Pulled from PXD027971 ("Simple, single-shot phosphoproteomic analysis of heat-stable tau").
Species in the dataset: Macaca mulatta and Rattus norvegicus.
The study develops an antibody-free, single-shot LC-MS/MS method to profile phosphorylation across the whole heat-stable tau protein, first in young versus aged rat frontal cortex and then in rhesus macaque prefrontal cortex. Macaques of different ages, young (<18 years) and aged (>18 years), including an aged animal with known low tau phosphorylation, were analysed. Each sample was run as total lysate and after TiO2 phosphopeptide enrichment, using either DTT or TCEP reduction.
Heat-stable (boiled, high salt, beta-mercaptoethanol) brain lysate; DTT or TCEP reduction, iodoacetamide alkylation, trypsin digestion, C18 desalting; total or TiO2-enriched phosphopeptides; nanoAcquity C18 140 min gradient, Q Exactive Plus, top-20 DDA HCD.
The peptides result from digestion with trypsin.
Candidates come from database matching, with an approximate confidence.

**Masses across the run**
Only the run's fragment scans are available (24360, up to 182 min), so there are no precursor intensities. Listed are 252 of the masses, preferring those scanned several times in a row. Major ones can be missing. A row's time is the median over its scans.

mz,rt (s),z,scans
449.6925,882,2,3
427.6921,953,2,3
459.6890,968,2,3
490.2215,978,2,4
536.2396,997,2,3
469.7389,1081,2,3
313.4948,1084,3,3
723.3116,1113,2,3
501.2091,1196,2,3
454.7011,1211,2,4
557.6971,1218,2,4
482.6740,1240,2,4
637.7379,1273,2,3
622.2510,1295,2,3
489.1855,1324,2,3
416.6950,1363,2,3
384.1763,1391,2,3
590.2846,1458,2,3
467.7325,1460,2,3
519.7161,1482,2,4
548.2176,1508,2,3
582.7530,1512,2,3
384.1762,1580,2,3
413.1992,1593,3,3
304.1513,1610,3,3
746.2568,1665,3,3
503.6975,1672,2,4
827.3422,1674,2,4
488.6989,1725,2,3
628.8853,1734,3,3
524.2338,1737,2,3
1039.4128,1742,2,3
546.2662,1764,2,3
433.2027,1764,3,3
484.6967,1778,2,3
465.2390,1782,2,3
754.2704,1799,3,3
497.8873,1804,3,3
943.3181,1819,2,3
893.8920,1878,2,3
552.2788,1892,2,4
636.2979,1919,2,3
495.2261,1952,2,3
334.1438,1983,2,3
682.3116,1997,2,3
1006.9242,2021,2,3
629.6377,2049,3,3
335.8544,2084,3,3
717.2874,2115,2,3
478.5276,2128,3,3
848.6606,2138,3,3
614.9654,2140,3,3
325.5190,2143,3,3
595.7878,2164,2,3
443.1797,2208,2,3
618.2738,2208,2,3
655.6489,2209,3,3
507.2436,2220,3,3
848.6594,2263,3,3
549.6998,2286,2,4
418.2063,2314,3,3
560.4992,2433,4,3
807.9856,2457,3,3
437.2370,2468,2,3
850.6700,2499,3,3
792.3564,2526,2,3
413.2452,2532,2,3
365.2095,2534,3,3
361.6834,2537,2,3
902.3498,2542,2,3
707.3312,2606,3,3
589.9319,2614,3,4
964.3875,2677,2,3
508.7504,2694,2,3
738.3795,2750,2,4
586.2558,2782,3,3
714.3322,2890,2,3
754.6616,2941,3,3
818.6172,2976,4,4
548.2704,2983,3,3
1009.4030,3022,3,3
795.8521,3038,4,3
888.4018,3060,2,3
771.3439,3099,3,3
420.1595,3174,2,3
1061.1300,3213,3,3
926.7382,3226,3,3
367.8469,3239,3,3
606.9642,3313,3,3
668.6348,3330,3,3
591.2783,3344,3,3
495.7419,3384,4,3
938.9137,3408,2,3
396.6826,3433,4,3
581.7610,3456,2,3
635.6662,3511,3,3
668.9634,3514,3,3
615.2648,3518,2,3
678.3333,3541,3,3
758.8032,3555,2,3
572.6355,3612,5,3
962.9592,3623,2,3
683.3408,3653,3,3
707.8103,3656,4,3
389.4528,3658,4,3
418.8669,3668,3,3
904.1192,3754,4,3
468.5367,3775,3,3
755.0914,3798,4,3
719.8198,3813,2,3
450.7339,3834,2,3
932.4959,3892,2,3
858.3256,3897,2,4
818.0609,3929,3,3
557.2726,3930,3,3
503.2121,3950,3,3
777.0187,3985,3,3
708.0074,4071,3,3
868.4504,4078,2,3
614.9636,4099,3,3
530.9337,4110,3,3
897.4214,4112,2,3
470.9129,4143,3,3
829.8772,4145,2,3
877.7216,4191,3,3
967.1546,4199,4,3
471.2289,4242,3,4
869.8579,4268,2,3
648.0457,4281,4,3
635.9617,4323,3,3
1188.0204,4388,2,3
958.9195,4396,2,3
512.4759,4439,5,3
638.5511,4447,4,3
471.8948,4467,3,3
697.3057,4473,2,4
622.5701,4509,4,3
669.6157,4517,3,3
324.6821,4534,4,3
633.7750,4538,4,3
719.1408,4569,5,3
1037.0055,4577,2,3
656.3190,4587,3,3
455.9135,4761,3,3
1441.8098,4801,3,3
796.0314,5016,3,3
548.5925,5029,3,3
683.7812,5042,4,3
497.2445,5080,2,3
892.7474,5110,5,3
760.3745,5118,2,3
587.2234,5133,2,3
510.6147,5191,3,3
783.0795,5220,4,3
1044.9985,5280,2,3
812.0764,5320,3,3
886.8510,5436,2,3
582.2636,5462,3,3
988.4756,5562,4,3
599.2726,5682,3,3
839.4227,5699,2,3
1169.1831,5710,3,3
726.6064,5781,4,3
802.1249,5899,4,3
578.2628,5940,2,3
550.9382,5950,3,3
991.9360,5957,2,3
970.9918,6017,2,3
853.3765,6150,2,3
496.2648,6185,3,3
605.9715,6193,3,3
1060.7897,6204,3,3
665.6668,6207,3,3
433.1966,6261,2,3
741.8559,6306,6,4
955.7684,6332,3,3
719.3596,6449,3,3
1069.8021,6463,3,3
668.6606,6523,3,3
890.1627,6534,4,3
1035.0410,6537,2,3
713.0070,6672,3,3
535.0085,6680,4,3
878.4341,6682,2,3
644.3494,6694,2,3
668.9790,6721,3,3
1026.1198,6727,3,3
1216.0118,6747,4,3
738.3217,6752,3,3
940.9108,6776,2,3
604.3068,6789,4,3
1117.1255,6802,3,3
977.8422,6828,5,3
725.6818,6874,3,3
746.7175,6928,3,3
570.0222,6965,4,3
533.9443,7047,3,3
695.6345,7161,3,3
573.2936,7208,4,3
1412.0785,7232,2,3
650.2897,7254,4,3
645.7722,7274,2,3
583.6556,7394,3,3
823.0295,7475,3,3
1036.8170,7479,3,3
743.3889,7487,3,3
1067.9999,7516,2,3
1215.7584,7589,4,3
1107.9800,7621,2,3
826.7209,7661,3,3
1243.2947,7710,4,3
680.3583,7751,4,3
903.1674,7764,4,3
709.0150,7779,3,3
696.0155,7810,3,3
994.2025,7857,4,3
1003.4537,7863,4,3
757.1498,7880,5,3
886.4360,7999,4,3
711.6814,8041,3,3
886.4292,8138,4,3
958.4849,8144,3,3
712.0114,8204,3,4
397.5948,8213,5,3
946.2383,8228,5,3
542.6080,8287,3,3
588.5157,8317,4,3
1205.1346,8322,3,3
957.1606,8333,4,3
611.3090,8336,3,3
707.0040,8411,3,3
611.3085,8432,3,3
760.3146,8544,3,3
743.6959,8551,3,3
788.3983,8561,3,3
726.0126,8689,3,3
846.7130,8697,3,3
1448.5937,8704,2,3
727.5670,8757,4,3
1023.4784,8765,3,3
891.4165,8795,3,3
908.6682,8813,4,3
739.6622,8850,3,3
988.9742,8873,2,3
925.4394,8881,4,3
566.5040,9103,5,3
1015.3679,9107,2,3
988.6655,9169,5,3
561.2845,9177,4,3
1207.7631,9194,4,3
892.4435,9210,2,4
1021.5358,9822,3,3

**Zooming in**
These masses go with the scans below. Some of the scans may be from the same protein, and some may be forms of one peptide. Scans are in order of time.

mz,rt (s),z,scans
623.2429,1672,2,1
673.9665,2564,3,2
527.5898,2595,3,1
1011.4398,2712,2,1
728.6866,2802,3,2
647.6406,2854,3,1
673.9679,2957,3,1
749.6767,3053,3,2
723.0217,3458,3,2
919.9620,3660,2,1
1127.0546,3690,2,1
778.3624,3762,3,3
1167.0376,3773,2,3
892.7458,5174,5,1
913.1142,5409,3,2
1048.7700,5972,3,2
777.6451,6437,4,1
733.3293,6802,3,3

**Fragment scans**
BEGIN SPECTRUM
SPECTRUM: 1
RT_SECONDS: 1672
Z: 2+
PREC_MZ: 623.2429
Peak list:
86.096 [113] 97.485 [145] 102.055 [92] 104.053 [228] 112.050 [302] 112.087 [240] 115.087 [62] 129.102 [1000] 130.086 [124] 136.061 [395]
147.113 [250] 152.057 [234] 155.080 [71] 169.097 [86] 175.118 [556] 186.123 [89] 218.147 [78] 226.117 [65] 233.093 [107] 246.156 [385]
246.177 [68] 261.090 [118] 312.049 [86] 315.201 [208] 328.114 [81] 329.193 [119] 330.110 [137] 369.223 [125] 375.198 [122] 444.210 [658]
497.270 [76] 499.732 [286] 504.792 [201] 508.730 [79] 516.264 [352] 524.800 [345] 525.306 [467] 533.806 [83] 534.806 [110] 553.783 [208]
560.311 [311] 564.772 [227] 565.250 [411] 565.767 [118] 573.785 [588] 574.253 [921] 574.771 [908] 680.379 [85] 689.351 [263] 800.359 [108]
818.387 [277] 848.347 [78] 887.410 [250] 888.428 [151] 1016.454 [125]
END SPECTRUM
Fragment matches: 175.118 y1; 246.156 y2; 375.198 y3; 560.311 y5; 689.351 y6; 818.387 y7; 261.090 b2; 887.410 y8-H3PO4; 444.210 y8-H3PO4++; 1016.454 y9-H3PO4; 508.730 y9-H3PO4++; 330.110 b3-H3PO4; 233.093 a2; 574.253 prec-H3PO4++; 102.055 Imm-E; 104.053 Imm-M; 112.087 Imm-R-NH3
Possible peptides:
1. MES[Phospho]EEGKEAR (firm, 98%)
From: Protein PML (EGK_07973, G7NHK9)

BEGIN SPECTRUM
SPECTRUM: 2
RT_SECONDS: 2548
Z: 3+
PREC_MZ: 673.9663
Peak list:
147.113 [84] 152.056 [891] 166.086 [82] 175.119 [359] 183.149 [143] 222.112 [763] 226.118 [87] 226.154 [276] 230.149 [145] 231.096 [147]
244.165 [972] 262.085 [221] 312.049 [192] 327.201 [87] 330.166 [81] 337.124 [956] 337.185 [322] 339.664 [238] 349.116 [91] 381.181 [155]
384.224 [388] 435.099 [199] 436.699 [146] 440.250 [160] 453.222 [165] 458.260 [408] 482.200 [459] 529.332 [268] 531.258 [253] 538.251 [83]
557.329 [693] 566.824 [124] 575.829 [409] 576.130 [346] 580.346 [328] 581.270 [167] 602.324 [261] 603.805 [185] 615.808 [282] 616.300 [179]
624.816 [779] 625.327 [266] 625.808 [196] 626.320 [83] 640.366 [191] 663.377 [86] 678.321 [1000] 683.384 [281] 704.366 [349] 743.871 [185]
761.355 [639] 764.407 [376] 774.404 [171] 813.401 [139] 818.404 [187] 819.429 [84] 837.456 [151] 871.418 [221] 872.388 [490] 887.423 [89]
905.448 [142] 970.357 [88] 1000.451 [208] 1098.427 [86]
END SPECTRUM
Fragment matches: 147.113 y1; 244.165 y2; 482.200 y4; 581.270 y5; 678.321 y6; 339.664 y6++; 230.149 b2; 458.260 b4; 557.329 b5; 704.366 b6; 818.404 b7; 453.222 b8++; 226.154 y2-H2O; 327.201 y3-H3PO4; 384.224 y4-H3PO4; 580.346 y6-H3PO4; 761.355 y7-H3PO4; 381.181 y7-H3PO4++; 1098.427 y9-NH3; 440.250 b4-H2O; 640.366 b6-CH4SO; 887.423 b8-H2O; 529.332 a5; 330.166 int TEV; 349.116 int M[Oxidation]NS
Possible peptides:
1. KTEVVM[Oxidation]NSQQT[Phospho]PVGT[Phospho]PK (firm, 99%)
From: Paralemmin-1 (PALM, A0A1D5QN16)

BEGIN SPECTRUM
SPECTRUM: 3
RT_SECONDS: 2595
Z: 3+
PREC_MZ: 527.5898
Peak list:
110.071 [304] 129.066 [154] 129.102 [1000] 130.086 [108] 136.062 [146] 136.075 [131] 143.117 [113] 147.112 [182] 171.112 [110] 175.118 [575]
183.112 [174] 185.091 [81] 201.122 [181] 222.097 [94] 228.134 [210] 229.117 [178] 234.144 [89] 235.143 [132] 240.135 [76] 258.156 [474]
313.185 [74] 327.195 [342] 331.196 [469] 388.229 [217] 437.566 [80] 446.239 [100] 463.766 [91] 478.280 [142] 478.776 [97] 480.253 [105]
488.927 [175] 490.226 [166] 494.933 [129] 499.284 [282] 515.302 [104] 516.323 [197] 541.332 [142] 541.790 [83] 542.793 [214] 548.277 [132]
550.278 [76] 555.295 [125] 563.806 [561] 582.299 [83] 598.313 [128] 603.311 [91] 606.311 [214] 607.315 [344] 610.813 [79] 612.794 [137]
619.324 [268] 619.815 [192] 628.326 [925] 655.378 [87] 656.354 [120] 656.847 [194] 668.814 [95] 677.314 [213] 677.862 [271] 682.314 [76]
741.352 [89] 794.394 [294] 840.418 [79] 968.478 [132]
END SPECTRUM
Fragment matches: 175.118 y1; 515.302 y4; 258.156 y4++; 548.277 y9++; 612.794 y10++; 677.314 y11++; 129.066 b2; 228.134 b3; 463.766 y8-H3PO4++; 499.284 y9-H3PO4++; 563.806 y10-H3PO4++; 628.326 y11-H3PO4++; 677.862 y12-H3PO4++; 968.478 b10-H3PO4; 494.933 prec-H3PO4+++
Possible peptides:
1. GAVEEAARTT[Phospho]PSRR (good, 85%)
2. GAVEEAART[Phospho]TPSRR (speculative, 10%)
The fragments leave the site open.
From: Paralemmin-1 (PALM, A0A1D5QN16)

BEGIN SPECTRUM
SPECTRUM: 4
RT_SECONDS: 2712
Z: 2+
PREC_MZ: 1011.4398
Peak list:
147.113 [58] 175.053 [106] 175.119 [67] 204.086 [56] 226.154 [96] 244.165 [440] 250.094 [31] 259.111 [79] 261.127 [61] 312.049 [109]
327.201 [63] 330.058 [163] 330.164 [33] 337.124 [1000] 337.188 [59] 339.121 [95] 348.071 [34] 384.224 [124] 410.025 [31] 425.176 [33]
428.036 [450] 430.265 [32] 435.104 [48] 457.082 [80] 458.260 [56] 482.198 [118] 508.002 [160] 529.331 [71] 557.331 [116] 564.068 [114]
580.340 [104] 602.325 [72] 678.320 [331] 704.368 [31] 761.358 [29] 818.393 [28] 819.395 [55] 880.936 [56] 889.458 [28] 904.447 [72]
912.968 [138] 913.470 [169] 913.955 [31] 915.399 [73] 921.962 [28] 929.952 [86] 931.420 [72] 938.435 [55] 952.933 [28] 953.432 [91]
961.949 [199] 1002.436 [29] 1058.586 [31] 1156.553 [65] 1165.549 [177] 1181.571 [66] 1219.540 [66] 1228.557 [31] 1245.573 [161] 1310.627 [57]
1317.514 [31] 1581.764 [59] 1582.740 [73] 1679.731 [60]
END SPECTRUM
Fragment matches: 147.113 y1; 244.165 y2; 425.176 y3; 482.198 y4; 678.320 y6; 1317.514 y11; 458.260 b4; 557.331 b5; 704.368 b6; 819.395 b7; 226.154 y2-H2O; 327.201 y3-H3PO4; 384.224 y4-H3PO4; 580.340 y6-H3PO4; 761.358 y7-H2O; 1219.540 y11-H3PO4; 1245.573 b11-H3PO4; 1679.731 b15-H3PO4; 430.265 a4; 529.331 a5; 961.949 prec-H3PO4++; 1002.436 prec-NH3++; 330.164 int TEV
Possible peptides:
1. KTEVVM[Oxidation]N[Deamidated]S[Phospho]QQTPVGT[Phospho]PK selected as M+1 (fair, 70%)
2. KTEVVM[Oxidation]NS[Phospho]Q[Deamidated]QTPVGT[Phospho]PK selected as M+1 (speculative, 10%)
3. KTEVVM[Oxidation]NS[Phospho]QQ[Deamidated]TPVGT[Phospho]PK selected as M+1 (speculative, 5%)
From: Paralemmin-1 (PALM, A0A1D5QN16)

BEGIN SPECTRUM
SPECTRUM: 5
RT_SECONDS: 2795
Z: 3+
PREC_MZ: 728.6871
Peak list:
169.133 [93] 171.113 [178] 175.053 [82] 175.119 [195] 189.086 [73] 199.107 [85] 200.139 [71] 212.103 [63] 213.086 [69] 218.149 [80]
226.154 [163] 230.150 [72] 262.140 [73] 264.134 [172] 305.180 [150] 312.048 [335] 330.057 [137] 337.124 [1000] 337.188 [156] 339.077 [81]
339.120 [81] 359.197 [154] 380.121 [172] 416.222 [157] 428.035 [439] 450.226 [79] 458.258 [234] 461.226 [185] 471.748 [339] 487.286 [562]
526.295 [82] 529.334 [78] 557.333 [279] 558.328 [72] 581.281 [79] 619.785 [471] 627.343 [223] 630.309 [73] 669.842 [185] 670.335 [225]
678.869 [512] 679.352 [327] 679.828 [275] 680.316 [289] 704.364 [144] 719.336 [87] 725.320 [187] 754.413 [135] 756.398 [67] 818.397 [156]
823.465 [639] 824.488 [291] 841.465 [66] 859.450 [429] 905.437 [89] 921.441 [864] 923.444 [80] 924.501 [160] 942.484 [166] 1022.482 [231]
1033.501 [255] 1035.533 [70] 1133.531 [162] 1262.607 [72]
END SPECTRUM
Fragment matches: 262.140 y2; 487.286 y4; 725.320 y6; 921.441 y8; 461.226 y8++; 1022.482 y9; 230.150 b2; 359.197 b3; 458.258 b4; 557.333 b5; 704.364 b6; 818.397 b7; 905.437 b8; 1033.501 b9; 581.281 b10++; 1262.607 b11; 627.343 y6-H3PO4; 823.465 y8-H3PO4; 924.501 y9-H3PO4; 1133.531 y10-NH3; 754.413 b7-CH4SO; 529.334 a5
Possible peptides:
1. KTEVVM[Oxidation]NSQQTPVGT[Phospho]PKDK selected as M+1 (firm, 99%)
From: Paralemmin-1 (PALM, A0A1D5QN16)

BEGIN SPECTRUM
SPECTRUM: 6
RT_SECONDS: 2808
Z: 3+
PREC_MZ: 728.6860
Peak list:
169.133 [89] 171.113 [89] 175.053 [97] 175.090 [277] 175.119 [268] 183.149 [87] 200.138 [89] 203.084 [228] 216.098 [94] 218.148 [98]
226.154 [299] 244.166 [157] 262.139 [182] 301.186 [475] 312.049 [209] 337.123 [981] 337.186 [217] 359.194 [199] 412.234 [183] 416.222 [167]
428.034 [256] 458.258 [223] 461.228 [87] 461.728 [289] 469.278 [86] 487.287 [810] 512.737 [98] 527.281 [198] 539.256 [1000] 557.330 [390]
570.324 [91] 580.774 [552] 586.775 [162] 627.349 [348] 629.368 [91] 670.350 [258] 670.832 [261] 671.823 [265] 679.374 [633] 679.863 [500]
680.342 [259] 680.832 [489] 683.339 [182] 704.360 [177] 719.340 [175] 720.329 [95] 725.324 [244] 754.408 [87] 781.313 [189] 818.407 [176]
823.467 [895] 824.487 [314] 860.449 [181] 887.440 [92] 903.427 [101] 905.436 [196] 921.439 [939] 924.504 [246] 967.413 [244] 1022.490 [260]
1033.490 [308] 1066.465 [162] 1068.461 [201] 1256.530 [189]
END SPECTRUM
Fragment matches: 262.139 y2; 487.287 y4; 725.324 y6; 921.439 y8; 461.228 y8++; 1022.490 y9; 359.194 b3; 458.258 b4; 557.330 b5; 704.360 b6; 818.407 b7; 905.436 b8; 1033.490 b9; 680.342 b12++; 469.278 y4-H2O; 570.324 y5-H3PO4; 627.349 y6-H3PO4; 823.467 y8-H3PO4; 903.427 y8-H2O; 412.234 y8-H3PO4++; 924.504 y9-H3PO4; 754.408 b7-CH4SO; 887.440 b8-H2O; 671.823 b12-NH3++; 461.728 y8++ M+1
Possible peptides:
1. KTEVVM[Oxidation]NSQQTPVGT[Phospho]PKDK selected as M+1 (good, 95%)
From: Paralemmin-1 (PALM, A0A1D5QN16)

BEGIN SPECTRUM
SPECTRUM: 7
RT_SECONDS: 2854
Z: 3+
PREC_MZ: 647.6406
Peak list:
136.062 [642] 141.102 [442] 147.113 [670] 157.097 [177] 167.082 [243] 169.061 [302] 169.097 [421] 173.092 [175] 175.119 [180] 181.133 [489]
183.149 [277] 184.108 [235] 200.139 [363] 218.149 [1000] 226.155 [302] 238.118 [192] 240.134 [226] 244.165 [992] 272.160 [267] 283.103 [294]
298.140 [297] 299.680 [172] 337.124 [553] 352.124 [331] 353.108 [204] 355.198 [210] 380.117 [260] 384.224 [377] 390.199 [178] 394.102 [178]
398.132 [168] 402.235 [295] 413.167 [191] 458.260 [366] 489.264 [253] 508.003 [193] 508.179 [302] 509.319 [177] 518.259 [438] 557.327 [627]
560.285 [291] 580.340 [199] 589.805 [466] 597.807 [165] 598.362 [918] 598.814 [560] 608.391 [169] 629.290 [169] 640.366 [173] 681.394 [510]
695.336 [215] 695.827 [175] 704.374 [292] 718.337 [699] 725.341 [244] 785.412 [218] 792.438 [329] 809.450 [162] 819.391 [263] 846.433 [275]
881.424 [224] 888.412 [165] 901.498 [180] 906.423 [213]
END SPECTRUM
Fragment matches: 147.113 y1; 244.165 y2; 402.235 y4; 598.362 y6; 299.680 y6++; 906.423 y16++; 458.260 b4; 557.327 b5; 704.374 b6; 226.155 y2-H2O; 384.224 y4-H2O; 580.340 y6-H2O; 681.394 y7-H3PO4; 809.450 y8-H3PO4; 640.366 b6-CH4SO; 888.412 b8-NH3; 355.198 int PVGT
Possible peptides:
1. KTEVVM[Oxidation]NSQQT[Phospho]PVGTPK selected as M+1 (tentative, 45%)
2. KTEVVM[Oxidation]N[Deamidated]S[Phospho]QQTPVGTPK (speculative, 35%)
3. none of these (speculative, 20%)
From: Paralemmin-1 (PALM, A0A1D5QN16), if the peptide is right

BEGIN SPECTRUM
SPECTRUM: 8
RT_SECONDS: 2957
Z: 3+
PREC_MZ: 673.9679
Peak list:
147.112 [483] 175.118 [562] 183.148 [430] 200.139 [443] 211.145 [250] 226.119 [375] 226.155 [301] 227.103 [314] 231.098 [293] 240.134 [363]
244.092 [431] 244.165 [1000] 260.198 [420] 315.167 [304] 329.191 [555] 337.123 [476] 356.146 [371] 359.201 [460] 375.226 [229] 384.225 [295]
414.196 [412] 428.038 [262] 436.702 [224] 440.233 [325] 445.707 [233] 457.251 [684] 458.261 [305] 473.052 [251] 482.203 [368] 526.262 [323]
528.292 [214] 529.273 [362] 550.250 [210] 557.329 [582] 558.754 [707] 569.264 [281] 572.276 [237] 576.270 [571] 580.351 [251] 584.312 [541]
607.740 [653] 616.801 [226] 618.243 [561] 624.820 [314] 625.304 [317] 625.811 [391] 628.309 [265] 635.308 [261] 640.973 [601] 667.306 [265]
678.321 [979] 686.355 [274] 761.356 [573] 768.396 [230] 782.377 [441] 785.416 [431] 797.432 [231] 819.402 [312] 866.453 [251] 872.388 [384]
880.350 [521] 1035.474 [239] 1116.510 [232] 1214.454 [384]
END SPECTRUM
The same precursor as scan 2, but 7 min later. Shared peaks include scan 2's b4, b5, y1, y2, y4 and y6.
Fragment matches: 147.112 y1; 244.165 y2; 482.203 y4; 678.321 y6; 458.261 b4; 557.329 b5; 226.155 y2-H2O; 384.225 y4-H3PO4; 761.356 y7-H3PO4; 686.355 b6-H2O; 572.276 b10-H2O++; 880.350 b15-NH3++
Possible peptides:
1. KTEVVM[Oxidation]NSQQT[Phospho]PVGT[Phospho]PK (fair, 75%)
2. KTEVVM[Oxidation]NS[Phospho]QQTPVGT[Phospho]PK (speculative, 25%)
The fragments leave the site open.
From: Paralemmin-1 (PALM, A0A1D5QN16)

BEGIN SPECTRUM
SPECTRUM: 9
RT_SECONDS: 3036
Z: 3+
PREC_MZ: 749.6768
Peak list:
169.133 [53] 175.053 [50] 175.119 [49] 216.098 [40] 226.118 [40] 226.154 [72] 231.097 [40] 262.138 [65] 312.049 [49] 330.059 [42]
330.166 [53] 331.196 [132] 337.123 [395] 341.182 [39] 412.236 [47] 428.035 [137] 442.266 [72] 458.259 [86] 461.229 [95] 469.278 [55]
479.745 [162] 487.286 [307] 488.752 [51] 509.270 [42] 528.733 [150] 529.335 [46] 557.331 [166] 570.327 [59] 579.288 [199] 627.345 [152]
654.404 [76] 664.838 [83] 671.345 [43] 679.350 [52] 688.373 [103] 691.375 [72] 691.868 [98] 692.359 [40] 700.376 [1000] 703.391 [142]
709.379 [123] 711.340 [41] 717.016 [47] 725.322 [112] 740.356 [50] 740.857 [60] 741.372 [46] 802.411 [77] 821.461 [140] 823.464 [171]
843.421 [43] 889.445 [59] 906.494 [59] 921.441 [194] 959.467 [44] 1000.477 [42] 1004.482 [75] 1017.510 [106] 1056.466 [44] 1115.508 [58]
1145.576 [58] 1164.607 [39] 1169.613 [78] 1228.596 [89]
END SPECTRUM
Fragment matches: 262.138 y2; 487.286 y4; 725.322 y6; 921.441 y8; 461.229 y8++; 458.259 b4; 557.331 b5; 688.373 b6; 802.411 b7; 889.445 b8; 1017.510 b9; 1145.576 b10; 469.278 y4-H2O; 570.327 y5-H3PO4; 627.345 y6-H3PO4; 823.464 y8-H3PO4; 412.236 y8-H3PO4++; 1004.482 y9-H3PO4; 341.182 b3-H2O; 671.345 b6-NH3; 1000.477 b9-NH3; 1228.596 b11-H3PO4; 741.372 b14-H3PO4++; 331.196 a3; 529.335 a5; 717.016 prec-H3PO4+++; 330.166 int TEV
Possible peptides:
1. KTEVVMNSQQT[Phospho]PVGT[Phospho]PKDK (firm, 99%)
From: Paralemmin-1 (PALM, A0A1D5QN16)

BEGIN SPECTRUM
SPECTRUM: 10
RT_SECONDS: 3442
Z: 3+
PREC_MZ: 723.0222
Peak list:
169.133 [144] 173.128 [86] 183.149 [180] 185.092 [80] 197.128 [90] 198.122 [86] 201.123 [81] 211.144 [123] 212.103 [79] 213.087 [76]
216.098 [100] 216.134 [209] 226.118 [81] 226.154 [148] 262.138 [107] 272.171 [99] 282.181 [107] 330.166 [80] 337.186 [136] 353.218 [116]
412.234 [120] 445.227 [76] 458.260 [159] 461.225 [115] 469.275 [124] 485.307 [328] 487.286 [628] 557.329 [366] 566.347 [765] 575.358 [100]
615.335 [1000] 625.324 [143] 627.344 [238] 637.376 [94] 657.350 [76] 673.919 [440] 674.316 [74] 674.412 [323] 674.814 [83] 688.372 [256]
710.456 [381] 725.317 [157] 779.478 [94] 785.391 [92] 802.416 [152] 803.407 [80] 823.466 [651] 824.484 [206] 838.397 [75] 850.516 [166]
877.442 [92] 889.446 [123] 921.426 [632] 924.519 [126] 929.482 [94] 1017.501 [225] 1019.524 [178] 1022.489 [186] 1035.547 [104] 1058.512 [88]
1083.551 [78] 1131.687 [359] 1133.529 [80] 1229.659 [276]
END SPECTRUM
Against scan 9, the neutral mass is about 79.96 Da lighter. The peaks in common include that scan's b7, b8, b9, y2, y4, y6, y8 and y8++.
Fragment matches: 262.138 y2; 487.286 y4; 725.317 y6; 921.426 y8; 461.225 y8++; 1022.489 y9; 458.260 b4; 557.329 b5; 688.372 b6; 802.416 b7; 889.446 b8; 445.227 b8++; 1017.501 b9; 469.275 y4-H2O; 627.344 y6-H3PO4; 823.466 y8-H3PO4; 412.234 y8-H3PO4++; 924.519 y9-H3PO4; 1133.529 y10-NH3; 674.316 y12-H2O++; 674.814 y12-NH3++; 785.391 b7-NH3; 330.166 int TEV
Possible peptides:
1. KTEVVMNSQQTPVGT[Phospho]PKDK (firm, 99%)
From: Paralemmin-1 (PALM, A0A1D5QN16)

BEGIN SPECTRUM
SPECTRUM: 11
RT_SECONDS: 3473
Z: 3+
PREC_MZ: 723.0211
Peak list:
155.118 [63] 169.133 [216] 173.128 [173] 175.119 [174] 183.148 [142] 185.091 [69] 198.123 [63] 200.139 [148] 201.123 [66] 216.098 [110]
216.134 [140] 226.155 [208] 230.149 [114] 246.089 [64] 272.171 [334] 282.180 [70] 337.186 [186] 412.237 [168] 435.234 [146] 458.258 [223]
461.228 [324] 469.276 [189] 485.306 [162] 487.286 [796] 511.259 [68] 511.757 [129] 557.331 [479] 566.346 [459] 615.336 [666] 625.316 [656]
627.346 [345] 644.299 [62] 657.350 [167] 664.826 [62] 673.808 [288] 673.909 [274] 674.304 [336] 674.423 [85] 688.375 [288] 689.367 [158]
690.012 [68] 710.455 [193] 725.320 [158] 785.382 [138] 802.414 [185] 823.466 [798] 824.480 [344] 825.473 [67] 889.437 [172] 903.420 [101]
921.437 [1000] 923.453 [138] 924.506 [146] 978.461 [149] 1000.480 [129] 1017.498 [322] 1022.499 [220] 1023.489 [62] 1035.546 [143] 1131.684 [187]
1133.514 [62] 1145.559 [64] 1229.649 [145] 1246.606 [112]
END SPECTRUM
The same precursor as scan 10. Shared peaks include scan 10's b7, b8, b9, y4, y6, y8, y8++ and y9.
Fragment matches: 487.286 y4; 725.320 y6; 921.437 y8; 461.228 y8++; 1022.499 y9; 511.757 y9++; 230.149 b2; 458.258 b4; 557.331 b5; 688.375 b6; 802.414 b7; 889.437 b8; 1017.498 b9; 1145.559 b10; 1246.606 b11; 469.276 y4-H2O; 627.346 y6-H3PO4; 823.466 y8-H3PO4; 903.420 y8-H2O; 412.237 y8-H3PO4++; 924.506 y9-H3PO4; 1133.514 y10-NH3; 785.382 b7-NH3; 1000.480 b9-NH3; 216.098 int SQ; 226.155 int PK; 246.089 int MN
Possible peptides:
1. KTEVVMNSQQTPVGT[Phospho]PKDK (firm, 99%)
From: Paralemmin-1 (PALM, A0A1D5QN16)

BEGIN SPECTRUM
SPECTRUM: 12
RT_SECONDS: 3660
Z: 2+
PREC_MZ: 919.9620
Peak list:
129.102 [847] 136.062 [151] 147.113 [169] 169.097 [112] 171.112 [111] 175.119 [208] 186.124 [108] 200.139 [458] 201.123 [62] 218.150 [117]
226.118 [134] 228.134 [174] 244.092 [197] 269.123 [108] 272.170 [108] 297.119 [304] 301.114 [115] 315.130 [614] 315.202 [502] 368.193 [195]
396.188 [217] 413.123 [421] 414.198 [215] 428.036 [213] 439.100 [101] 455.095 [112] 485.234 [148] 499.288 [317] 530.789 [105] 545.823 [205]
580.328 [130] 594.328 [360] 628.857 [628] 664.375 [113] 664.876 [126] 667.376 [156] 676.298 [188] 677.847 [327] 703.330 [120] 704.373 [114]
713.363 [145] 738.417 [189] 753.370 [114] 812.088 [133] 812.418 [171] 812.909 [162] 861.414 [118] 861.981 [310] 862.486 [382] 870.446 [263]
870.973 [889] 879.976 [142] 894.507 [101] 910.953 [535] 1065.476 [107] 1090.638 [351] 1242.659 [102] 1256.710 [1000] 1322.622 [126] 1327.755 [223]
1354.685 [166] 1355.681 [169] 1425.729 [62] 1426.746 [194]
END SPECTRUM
Fragment matches: 147.113 y1; 218.150 y2; 315.202 y3; 499.288 y5; 667.376 y7; 738.417 y8; 894.507 y9; 1090.638 y11; 545.823 y11++; 1354.685 y13; 677.847 y13++; 1425.729 y14; 713.363 y14++; 244.092 b2; 315.130 b3; 414.198 b4; 485.234 b5; 129.102 y1-H2O; 200.139 y2-H2O; 201.123 y2-NH3; 580.328 y12-H3PO4++; 1256.710 y13-H3PO4; 628.857 y13-H3PO4++; 1327.755 y14-H3PO4; 664.375 y14-H3PO4++; 297.119 b3-H2O; 396.188 b4-H2O; 1242.659 b13-H3PO4; 1322.622 b13-H2O; 1426.746 b15-H3PO4; 870.973 prec-H3PO4++; 910.953 prec-H2O++; 169.097 int AP; 171.112 int AV; 664.876 y14-H3PO4++ M+1; 1355.681 y13 M+1
Possible peptides:
1. ENAVAPS[Phospho]PVRAPAPSPAK (firm, 99%)
From: Paralemmin-1 (PALM, A0A1D5QN16)

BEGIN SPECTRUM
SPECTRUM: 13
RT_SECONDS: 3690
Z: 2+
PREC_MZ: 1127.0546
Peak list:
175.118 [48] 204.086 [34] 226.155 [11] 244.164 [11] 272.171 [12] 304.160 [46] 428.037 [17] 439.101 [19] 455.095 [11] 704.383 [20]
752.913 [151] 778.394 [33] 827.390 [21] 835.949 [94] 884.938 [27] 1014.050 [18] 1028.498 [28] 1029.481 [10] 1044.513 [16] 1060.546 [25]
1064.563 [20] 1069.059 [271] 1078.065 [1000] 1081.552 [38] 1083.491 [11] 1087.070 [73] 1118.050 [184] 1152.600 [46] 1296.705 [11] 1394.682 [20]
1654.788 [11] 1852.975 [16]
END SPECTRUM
Against scan 12, the neutral mass is about 414.19 Da heavier. Moved by the same mass, divided by the ion's charge: scan 12's y7 to 1081.552 (y10 here), y8 to 1152.600 (y11 here), y11++ to 752.913 (y14++ here), y13++ to 884.938 (y16++ here).
Fragment matches: 175.118 y1; 304.160 y2; 1081.552 y10; 1152.600 y11; 704.383 y13++; 752.913 y14++; 884.938 y16++; 1654.788 y15-NH3; 835.949 y16-H3PO4++; 1083.491 b10-H2O; 1078.065 prec-H3PO4++; 1118.050 prec-H2O++
Possible peptides:
1. ENAVAPS[Phospho]PVRAPAPSPAKEER (good, 90%)
From: Paralemmin-1 (PALM, A0A1D5QN16)

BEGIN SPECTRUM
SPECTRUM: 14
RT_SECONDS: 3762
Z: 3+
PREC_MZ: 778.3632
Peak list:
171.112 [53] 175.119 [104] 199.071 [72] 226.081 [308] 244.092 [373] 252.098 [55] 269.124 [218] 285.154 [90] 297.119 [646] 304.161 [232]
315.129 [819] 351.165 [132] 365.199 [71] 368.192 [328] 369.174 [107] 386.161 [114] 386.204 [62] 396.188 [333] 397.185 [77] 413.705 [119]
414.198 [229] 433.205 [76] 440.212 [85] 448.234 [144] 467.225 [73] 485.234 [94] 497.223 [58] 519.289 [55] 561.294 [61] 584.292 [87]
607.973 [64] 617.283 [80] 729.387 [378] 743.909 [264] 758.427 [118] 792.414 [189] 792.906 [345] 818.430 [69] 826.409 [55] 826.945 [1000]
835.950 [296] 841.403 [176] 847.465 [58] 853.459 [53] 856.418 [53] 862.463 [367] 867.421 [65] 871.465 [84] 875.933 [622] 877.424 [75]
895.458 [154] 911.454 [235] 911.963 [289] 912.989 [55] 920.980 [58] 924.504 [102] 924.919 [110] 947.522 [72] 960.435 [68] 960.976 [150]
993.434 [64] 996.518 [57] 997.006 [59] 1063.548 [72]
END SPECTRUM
Relative to scan 13, the neutral mass is about 79.97 Da heavier. Shared peaks include scan 13's y1 and y2. Shifted by that mass, divided by the ion's charge: scan 13's y14++ to 792.906, y16++ to 924.919.
Fragment matches: 175.119 y1; 304.161 y2; 433.205 y3; 561.294 y4; 729.387 y6; 365.199 y6++; 993.434 y8; 497.223 y8++; 792.906 y14++; 924.919 y16++; 960.435 y17++; 244.092 b2; 315.129 b3; 414.198 b4; 485.234 b5; 895.458 y8-H3PO4; 448.234 y8-H3PO4++; 1063.548 y10-H3PO4; 743.909 y14-H3PO4++; 875.933 y16-H3PO4++; 911.454 y17-H3PO4++; 960.976 y18-H3PO4++; 226.081 b2-H2O; 297.119 b3-H2O; 396.188 b4-H2O; 467.225 b5-H2O; 386.204 a4; 171.112 int AV; 285.154 int NAV; 617.283 int PS[Phospho]PVR; 911.963 y17-H3PO4++ M+1
Possible peptides:
1. ENAVAPS[Phospho]PVRAPAPS[Phospho]PAKEER (firm, 99%)
From: Paralemmin-1 (PALM, A0A1D5QN16)

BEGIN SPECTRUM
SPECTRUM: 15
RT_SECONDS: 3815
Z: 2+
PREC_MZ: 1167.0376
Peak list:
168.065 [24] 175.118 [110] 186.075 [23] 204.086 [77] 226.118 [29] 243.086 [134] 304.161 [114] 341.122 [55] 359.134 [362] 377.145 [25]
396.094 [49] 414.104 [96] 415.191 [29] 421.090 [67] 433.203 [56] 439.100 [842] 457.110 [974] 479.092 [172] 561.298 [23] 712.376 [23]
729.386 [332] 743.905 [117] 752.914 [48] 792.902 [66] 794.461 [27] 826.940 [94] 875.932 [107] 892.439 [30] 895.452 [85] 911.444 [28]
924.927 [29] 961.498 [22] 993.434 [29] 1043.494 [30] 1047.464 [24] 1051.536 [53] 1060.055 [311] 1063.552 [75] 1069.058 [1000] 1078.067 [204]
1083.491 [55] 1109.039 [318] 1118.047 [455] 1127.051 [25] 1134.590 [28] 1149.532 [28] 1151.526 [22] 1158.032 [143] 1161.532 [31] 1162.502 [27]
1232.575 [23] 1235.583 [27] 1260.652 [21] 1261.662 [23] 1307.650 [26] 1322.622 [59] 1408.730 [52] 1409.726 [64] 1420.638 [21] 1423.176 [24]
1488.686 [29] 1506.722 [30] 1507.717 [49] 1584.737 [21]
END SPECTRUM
The same neutral mass as scan 14, at another charge. The peaks in common include that scan's y1, y2, y3, y4, y6, y8, y14++ and y16++.
Fragment matches: 175.118 y1; 304.161 y2; 433.203 y3; 561.298 y4; 729.386 y6; 993.434 y8; 1161.532 y10; 1232.575 y11; 792.902 y14++; 924.927 y16++; 415.191 y3-H2O; 895.452 y8-H3PO4; 1047.464 y9-NH3; 1063.552 y10-H3PO4; 1134.590 y11-H3PO4; 743.905 y14-H3PO4++; 875.932 y16-H3PO4++; 911.444 y17-H3PO4++; 1083.491 b10-H2O; 1322.622 b13-H2O; 1420.638 b14-NH3; 1506.722 b15-H3PO4; 1118.047 prec-H3PO4++; 1158.032 prec-H2O++; 1507.717 b15-H3PO4 M+1
Possible peptides:
1. ENAVAPS[Phospho]PVRAPAPS[Phospho]PAKEER (firm, 99%)
From: Paralemmin-1 (PALM, A0A1D5QN16)

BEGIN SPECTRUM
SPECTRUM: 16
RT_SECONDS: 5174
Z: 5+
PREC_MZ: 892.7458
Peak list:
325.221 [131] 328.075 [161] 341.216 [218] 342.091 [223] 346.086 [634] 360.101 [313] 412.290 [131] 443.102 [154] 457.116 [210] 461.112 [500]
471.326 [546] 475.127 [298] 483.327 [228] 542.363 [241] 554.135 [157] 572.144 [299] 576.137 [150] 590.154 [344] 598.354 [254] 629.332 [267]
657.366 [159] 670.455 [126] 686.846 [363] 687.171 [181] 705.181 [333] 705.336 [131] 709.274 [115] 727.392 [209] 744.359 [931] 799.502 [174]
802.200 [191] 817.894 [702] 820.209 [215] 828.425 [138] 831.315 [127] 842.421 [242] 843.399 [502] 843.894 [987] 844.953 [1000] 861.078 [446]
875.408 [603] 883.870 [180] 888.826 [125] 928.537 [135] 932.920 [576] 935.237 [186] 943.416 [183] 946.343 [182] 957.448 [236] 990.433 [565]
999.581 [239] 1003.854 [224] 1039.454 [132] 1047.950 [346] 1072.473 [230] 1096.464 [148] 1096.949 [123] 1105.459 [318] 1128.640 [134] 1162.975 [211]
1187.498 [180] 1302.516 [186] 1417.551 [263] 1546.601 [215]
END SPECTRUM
Fragment matches: none made
Possible peptides: no peptide assigned

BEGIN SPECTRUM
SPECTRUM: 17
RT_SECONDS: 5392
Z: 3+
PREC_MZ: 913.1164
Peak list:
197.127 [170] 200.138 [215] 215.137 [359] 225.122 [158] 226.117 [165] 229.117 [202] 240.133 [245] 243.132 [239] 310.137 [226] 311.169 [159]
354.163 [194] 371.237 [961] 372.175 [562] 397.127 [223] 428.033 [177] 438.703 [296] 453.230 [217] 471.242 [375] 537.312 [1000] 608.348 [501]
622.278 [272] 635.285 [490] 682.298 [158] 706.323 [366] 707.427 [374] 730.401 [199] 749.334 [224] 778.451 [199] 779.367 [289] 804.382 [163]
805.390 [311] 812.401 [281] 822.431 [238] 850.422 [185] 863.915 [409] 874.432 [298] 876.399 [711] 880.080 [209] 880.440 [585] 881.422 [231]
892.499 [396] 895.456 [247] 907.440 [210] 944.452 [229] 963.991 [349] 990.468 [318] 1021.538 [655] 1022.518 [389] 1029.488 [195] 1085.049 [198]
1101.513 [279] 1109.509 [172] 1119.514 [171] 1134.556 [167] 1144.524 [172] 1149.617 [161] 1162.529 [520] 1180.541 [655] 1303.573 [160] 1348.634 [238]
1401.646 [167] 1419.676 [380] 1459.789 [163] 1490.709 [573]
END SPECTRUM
Fragment matches: 371.237 y3; 635.285 y5; 706.323 y6; 805.390 y7; 990.468 y9; 1119.514 y10; 944.452 y19++; 243.132 b2; 372.175 b3; 471.242 b4; 850.422 b7; 907.440 b8; 1109.509 b10; 1180.541 b11; 1348.634 b13; 1419.676 b14; 1490.709 b15; 874.432 b17++; 537.312 y5-H3PO4; 608.348 y6-H3PO4; 707.427 y7-H3PO4; 778.451 y8-H3PO4; 892.499 y9-H3PO4; 1021.538 y10-H3PO4; 1101.513 y10-H2O; 1149.617 y11-H3PO4; 1459.789 y15-H3PO4; 730.401 y15-H3PO4++; 895.456 y19-H3PO4++; 963.991 y20-H3PO4++; 1085.049 y22-H3PO4++; 225.122 b2-H2O; 354.163 b3-H2O; 453.230 b4-H2O; 1162.529 b11-H2O; 1401.646 b14-H2O; 215.137 a2; 822.431 a7; 880.440 prec-H3PO4+++; 197.127 int PV; 200.138 int AK; 229.117 int EV; 240.133 int APA; 311.169 int APAA
Possible peptides:
1. EIEVLEHGDSAPAAAKENAVAPS[Phospho]PVR (firm, 99%)
From: Paralemmin-1 (PALM, A0A1D5QN16)

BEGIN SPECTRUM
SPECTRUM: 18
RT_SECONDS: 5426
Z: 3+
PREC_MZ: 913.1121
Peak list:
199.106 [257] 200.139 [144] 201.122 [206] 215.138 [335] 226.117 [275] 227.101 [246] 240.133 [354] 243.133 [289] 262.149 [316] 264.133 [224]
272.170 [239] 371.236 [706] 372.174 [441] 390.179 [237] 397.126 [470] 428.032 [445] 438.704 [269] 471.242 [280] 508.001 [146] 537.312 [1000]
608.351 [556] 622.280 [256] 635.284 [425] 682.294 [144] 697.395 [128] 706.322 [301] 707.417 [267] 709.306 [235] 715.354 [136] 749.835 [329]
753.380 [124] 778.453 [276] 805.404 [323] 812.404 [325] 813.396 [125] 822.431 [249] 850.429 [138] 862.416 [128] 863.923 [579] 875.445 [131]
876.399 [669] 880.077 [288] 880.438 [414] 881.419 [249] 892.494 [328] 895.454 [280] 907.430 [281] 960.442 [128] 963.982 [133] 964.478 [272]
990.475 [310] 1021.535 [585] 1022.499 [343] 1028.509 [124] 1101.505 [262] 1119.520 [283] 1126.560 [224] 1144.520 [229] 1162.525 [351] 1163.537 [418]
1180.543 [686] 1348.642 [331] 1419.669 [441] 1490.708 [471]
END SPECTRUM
Same precursor as scan 17. Recurring here: scan 17's b14, b15, y3, y5, y6, y7, y9 and y10.
Fragment matches: 371.236 y3; 635.284 y5; 706.322 y6; 805.404 y7; 990.475 y9; 1119.520 y10; 243.133 b2; 372.174 b3; 471.242 b4; 850.429 b7; 1180.543 b11; 1348.642 b13; 1419.669 b14; 1490.708 b15; 537.312 y5-H3PO4; 608.351 y6-H3PO4; 707.417 y7-H3PO4; 778.453 y8-H3PO4; 892.494 y9-H3PO4; 1021.535 y10-H3PO4; 1101.505 y10-H2O; 895.454 y19-H3PO4++; 963.982 y20-H3PO4++; 1028.509 y21-H3PO4++; 1162.525 b11-H2O; 215.138 a2; 822.431 a7; 880.438 prec-H3PO4+++; 907.430 prec-NH3+++; 200.139 int AK; 240.133 int APA; 964.478 y20-H3PO4++ M+1; 1163.537 b11-H2O M+1
Possible peptides:
1. EIEVLEHGDSAPAAAKENAVAPS[Phospho]PVR (firm, 98%)
From: Paralemmin-1 (PALM, A0A1D5QN16)

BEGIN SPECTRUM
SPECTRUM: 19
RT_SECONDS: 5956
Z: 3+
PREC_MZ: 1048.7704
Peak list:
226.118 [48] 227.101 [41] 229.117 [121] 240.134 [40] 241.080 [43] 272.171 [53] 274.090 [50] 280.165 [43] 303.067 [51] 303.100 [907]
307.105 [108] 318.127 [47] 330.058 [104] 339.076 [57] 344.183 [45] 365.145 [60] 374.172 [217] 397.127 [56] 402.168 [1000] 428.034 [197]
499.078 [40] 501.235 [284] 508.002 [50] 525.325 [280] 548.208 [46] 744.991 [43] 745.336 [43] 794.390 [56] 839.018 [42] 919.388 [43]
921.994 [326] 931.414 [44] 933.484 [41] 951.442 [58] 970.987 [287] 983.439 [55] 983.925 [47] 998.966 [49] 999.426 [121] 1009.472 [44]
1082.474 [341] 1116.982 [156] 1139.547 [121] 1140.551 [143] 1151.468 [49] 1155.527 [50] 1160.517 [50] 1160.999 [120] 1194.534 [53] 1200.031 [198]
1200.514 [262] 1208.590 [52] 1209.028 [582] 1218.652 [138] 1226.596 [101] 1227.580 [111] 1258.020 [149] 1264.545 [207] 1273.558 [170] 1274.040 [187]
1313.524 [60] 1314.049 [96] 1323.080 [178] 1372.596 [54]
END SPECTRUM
Fragment matches: 272.171 y2; 525.325 y4; 933.484 y8; 983.439 y16++; 1082.474 y18++; 1258.020 y21++; 303.100 b2; 402.168 b3; 501.235 b4; 1116.982 y19-H3PO4++; 1160.517 y20-H3PO4++; 1209.028 y21-H3PO4++; 1273.558 y22-H3PO4++; 1313.524 y22-H2O++; 1323.080 y23-H3PO4++; 1372.596 y24-H3PO4++; 374.172 a3; 227.101 int EP; 229.117 int EV
Possible peptides:
1. [Acetyl]-MEVVEPSS[Phospho]PTEEEEEEEEHAAEPRPR (good, 90%)
From: BRISC and BRCA1-A complex member 1 (EGK_10294, G7NMR0)

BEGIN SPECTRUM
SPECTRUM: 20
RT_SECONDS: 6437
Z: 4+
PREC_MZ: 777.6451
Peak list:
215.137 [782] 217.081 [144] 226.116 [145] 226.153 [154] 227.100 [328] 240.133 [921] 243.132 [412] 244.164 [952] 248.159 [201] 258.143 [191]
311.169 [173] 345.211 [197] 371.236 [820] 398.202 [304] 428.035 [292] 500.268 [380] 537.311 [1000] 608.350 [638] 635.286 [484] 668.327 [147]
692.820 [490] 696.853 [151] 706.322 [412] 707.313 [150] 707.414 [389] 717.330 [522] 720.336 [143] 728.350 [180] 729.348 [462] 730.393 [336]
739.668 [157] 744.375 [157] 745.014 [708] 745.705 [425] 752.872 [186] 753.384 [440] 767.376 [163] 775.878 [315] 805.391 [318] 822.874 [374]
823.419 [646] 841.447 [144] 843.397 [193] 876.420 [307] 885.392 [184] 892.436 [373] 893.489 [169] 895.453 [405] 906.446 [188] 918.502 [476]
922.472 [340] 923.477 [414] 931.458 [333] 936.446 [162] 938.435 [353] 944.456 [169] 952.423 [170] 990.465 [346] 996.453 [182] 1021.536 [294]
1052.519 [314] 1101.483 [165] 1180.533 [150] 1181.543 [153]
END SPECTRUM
Relative to scan 17, the neutral mass is about 370.22 Da heavier. Shared peaks include scan 17's y5, y6, y7, y9 and y19++. Moved by the same mass: scan 17's b4 to 841.447 (b7 here).
Fragment matches: 635.286 y5; 706.322 y6; 805.391 y7; 876.420 y8; 990.465 y9; 944.456 y19++; 243.132 b2; 371.236 b3; 500.268 b4; 841.447 b7; 696.853 b12++; 775.878 b14++; 895.453 b17++; 537.311 y5-H3PO4; 608.350 y6-H3PO4; 707.414 y7-H3PO4; 1021.536 y10-H3PO4; 1101.483 y10-H2O; 730.393 y15-H3PO4++; 767.376 b14-NH3++; 922.472 b18-NH3++; 215.137 a2; 240.133 int APA; 311.169 int APAA
Possible peptides:
1. LEKEIEVLEHGDSAPAAAKENAVAPS[Phospho]PVR (good, 90%)
From: Paralemmin-1 (PALM, A0A1D5QN16)

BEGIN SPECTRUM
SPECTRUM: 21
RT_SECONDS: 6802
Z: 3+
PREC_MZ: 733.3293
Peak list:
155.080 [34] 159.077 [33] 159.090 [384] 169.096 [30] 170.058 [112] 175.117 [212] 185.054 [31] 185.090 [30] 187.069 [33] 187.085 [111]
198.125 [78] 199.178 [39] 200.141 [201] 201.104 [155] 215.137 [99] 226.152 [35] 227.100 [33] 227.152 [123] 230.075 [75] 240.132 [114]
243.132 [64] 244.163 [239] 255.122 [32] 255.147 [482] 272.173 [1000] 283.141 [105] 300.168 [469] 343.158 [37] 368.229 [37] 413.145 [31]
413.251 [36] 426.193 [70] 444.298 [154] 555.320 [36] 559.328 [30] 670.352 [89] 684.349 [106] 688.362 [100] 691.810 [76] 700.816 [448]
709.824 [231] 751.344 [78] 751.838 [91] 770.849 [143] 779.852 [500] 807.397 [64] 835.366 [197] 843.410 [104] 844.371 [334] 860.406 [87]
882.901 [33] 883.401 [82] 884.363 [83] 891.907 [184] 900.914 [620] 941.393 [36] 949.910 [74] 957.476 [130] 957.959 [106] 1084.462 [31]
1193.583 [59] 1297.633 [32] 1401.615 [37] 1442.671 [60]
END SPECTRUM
Fragment matches: 175.117 y1; 444.298 y3; 559.328 y4; 688.362 y5; 860.406 y7; 709.824 y13++; 949.910 y17++; 300.168 b2; 413.251 b3; 670.352 y5-H2O; 1401.615 y13-NH3; 700.816 y13-H2O++; 751.344 y14-H3PO4++; 779.852 y15-H3PO4++; 844.371 y16-H3PO4++; 884.363 y16-H2O++; 900.914 y17-H3PO4++; 941.393 y17-NH3++; 272.173 a2; 159.077 int SA; 185.090 int PS; 187.069 int EG; 215.137 int LE-CO; 243.132 int LE; 343.158 int PSSA; 159.090 Imm-W
Possible peptides:
1. WLLEGT[Phospho]PSSASEGDEDLRR (good, 90%)
From: Paralemmin-1 (PALM, A0A1D5QN16)

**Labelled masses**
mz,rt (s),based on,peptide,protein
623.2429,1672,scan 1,MES[Phospho]EEGKEAR,Protein PML (G7NHK9)
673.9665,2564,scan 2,KTEVVM[Oxidation]NSQQT[Phospho]PVGT[Phospho]PK,PALM
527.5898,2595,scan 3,GAVEEAARTT[Phospho]PSRR (site uncertain),PALM
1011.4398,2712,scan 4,KTEVVM[Oxidation]N[Deamidated]S[Phospho]QQTPVGT[Phospho]PK selected as M+1 (uncertain),PALM
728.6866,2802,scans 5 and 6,KTEVVM[Oxidation]NSQQTPVGT[Phospho]PKDK selected as M+1,PALM
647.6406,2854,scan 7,KTEVVM[Oxidation]NSQQT[Phospho]PVGTPK selected as M+1 (only a guess),"PALM, if the peptide is right"
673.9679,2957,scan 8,KTEVVM[Oxidation]NSQQT[Phospho]PVGT[Phospho]PK (site uncertain),PALM
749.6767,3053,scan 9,KTEVVMNSQQT[Phospho]PVGT[Phospho]PKDK,PALM
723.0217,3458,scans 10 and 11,KTEVVMNSQQTPVGT[Phospho]PKDK,PALM
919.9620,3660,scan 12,ENAVAPS[Phospho]PVRAPAPSPAK,PALM
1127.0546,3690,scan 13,ENAVAPS[Phospho]PVRAPAPSPAKEER,PALM
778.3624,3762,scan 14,ENAVAPS[Phospho]PVRAPAPS[Phospho]PAKEER,PALM
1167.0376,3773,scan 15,ENAVAPS[Phospho]PVRAPAPS[Phospho]PAKEER,PALM
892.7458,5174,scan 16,not assigned,-
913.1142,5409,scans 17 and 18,EIEVLEHGDSAPAAAKENAVAPS[Phospho]PVR,PALM
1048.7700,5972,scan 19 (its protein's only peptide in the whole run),[Acetyl]-MEVVEPSS[Phospho]PTEEEEEEEEHAAEPRPR,BRISC and BRCA1-A complex member 1 (G7NMR0) (rests on one peptide)
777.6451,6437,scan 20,LEKEIEVLEHGDSAPAAAKENAVAPS[Phospho]PVR,PALM
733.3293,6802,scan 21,WLLEGT[Phospho]PSSASEGDEDLRR,PALM

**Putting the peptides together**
- Scans 2, 3, 4, 5, 6, 8, 9, 10, 11, 12, 13, 14, 15, 17, 18, 20 and 21: 8 peptides of Paralemmin-1 (PALM, A0A1D5QN16). These scans cover residues 54-72, 91-149 and 258-271 of its 387 residues. Scan 7 may belong here too.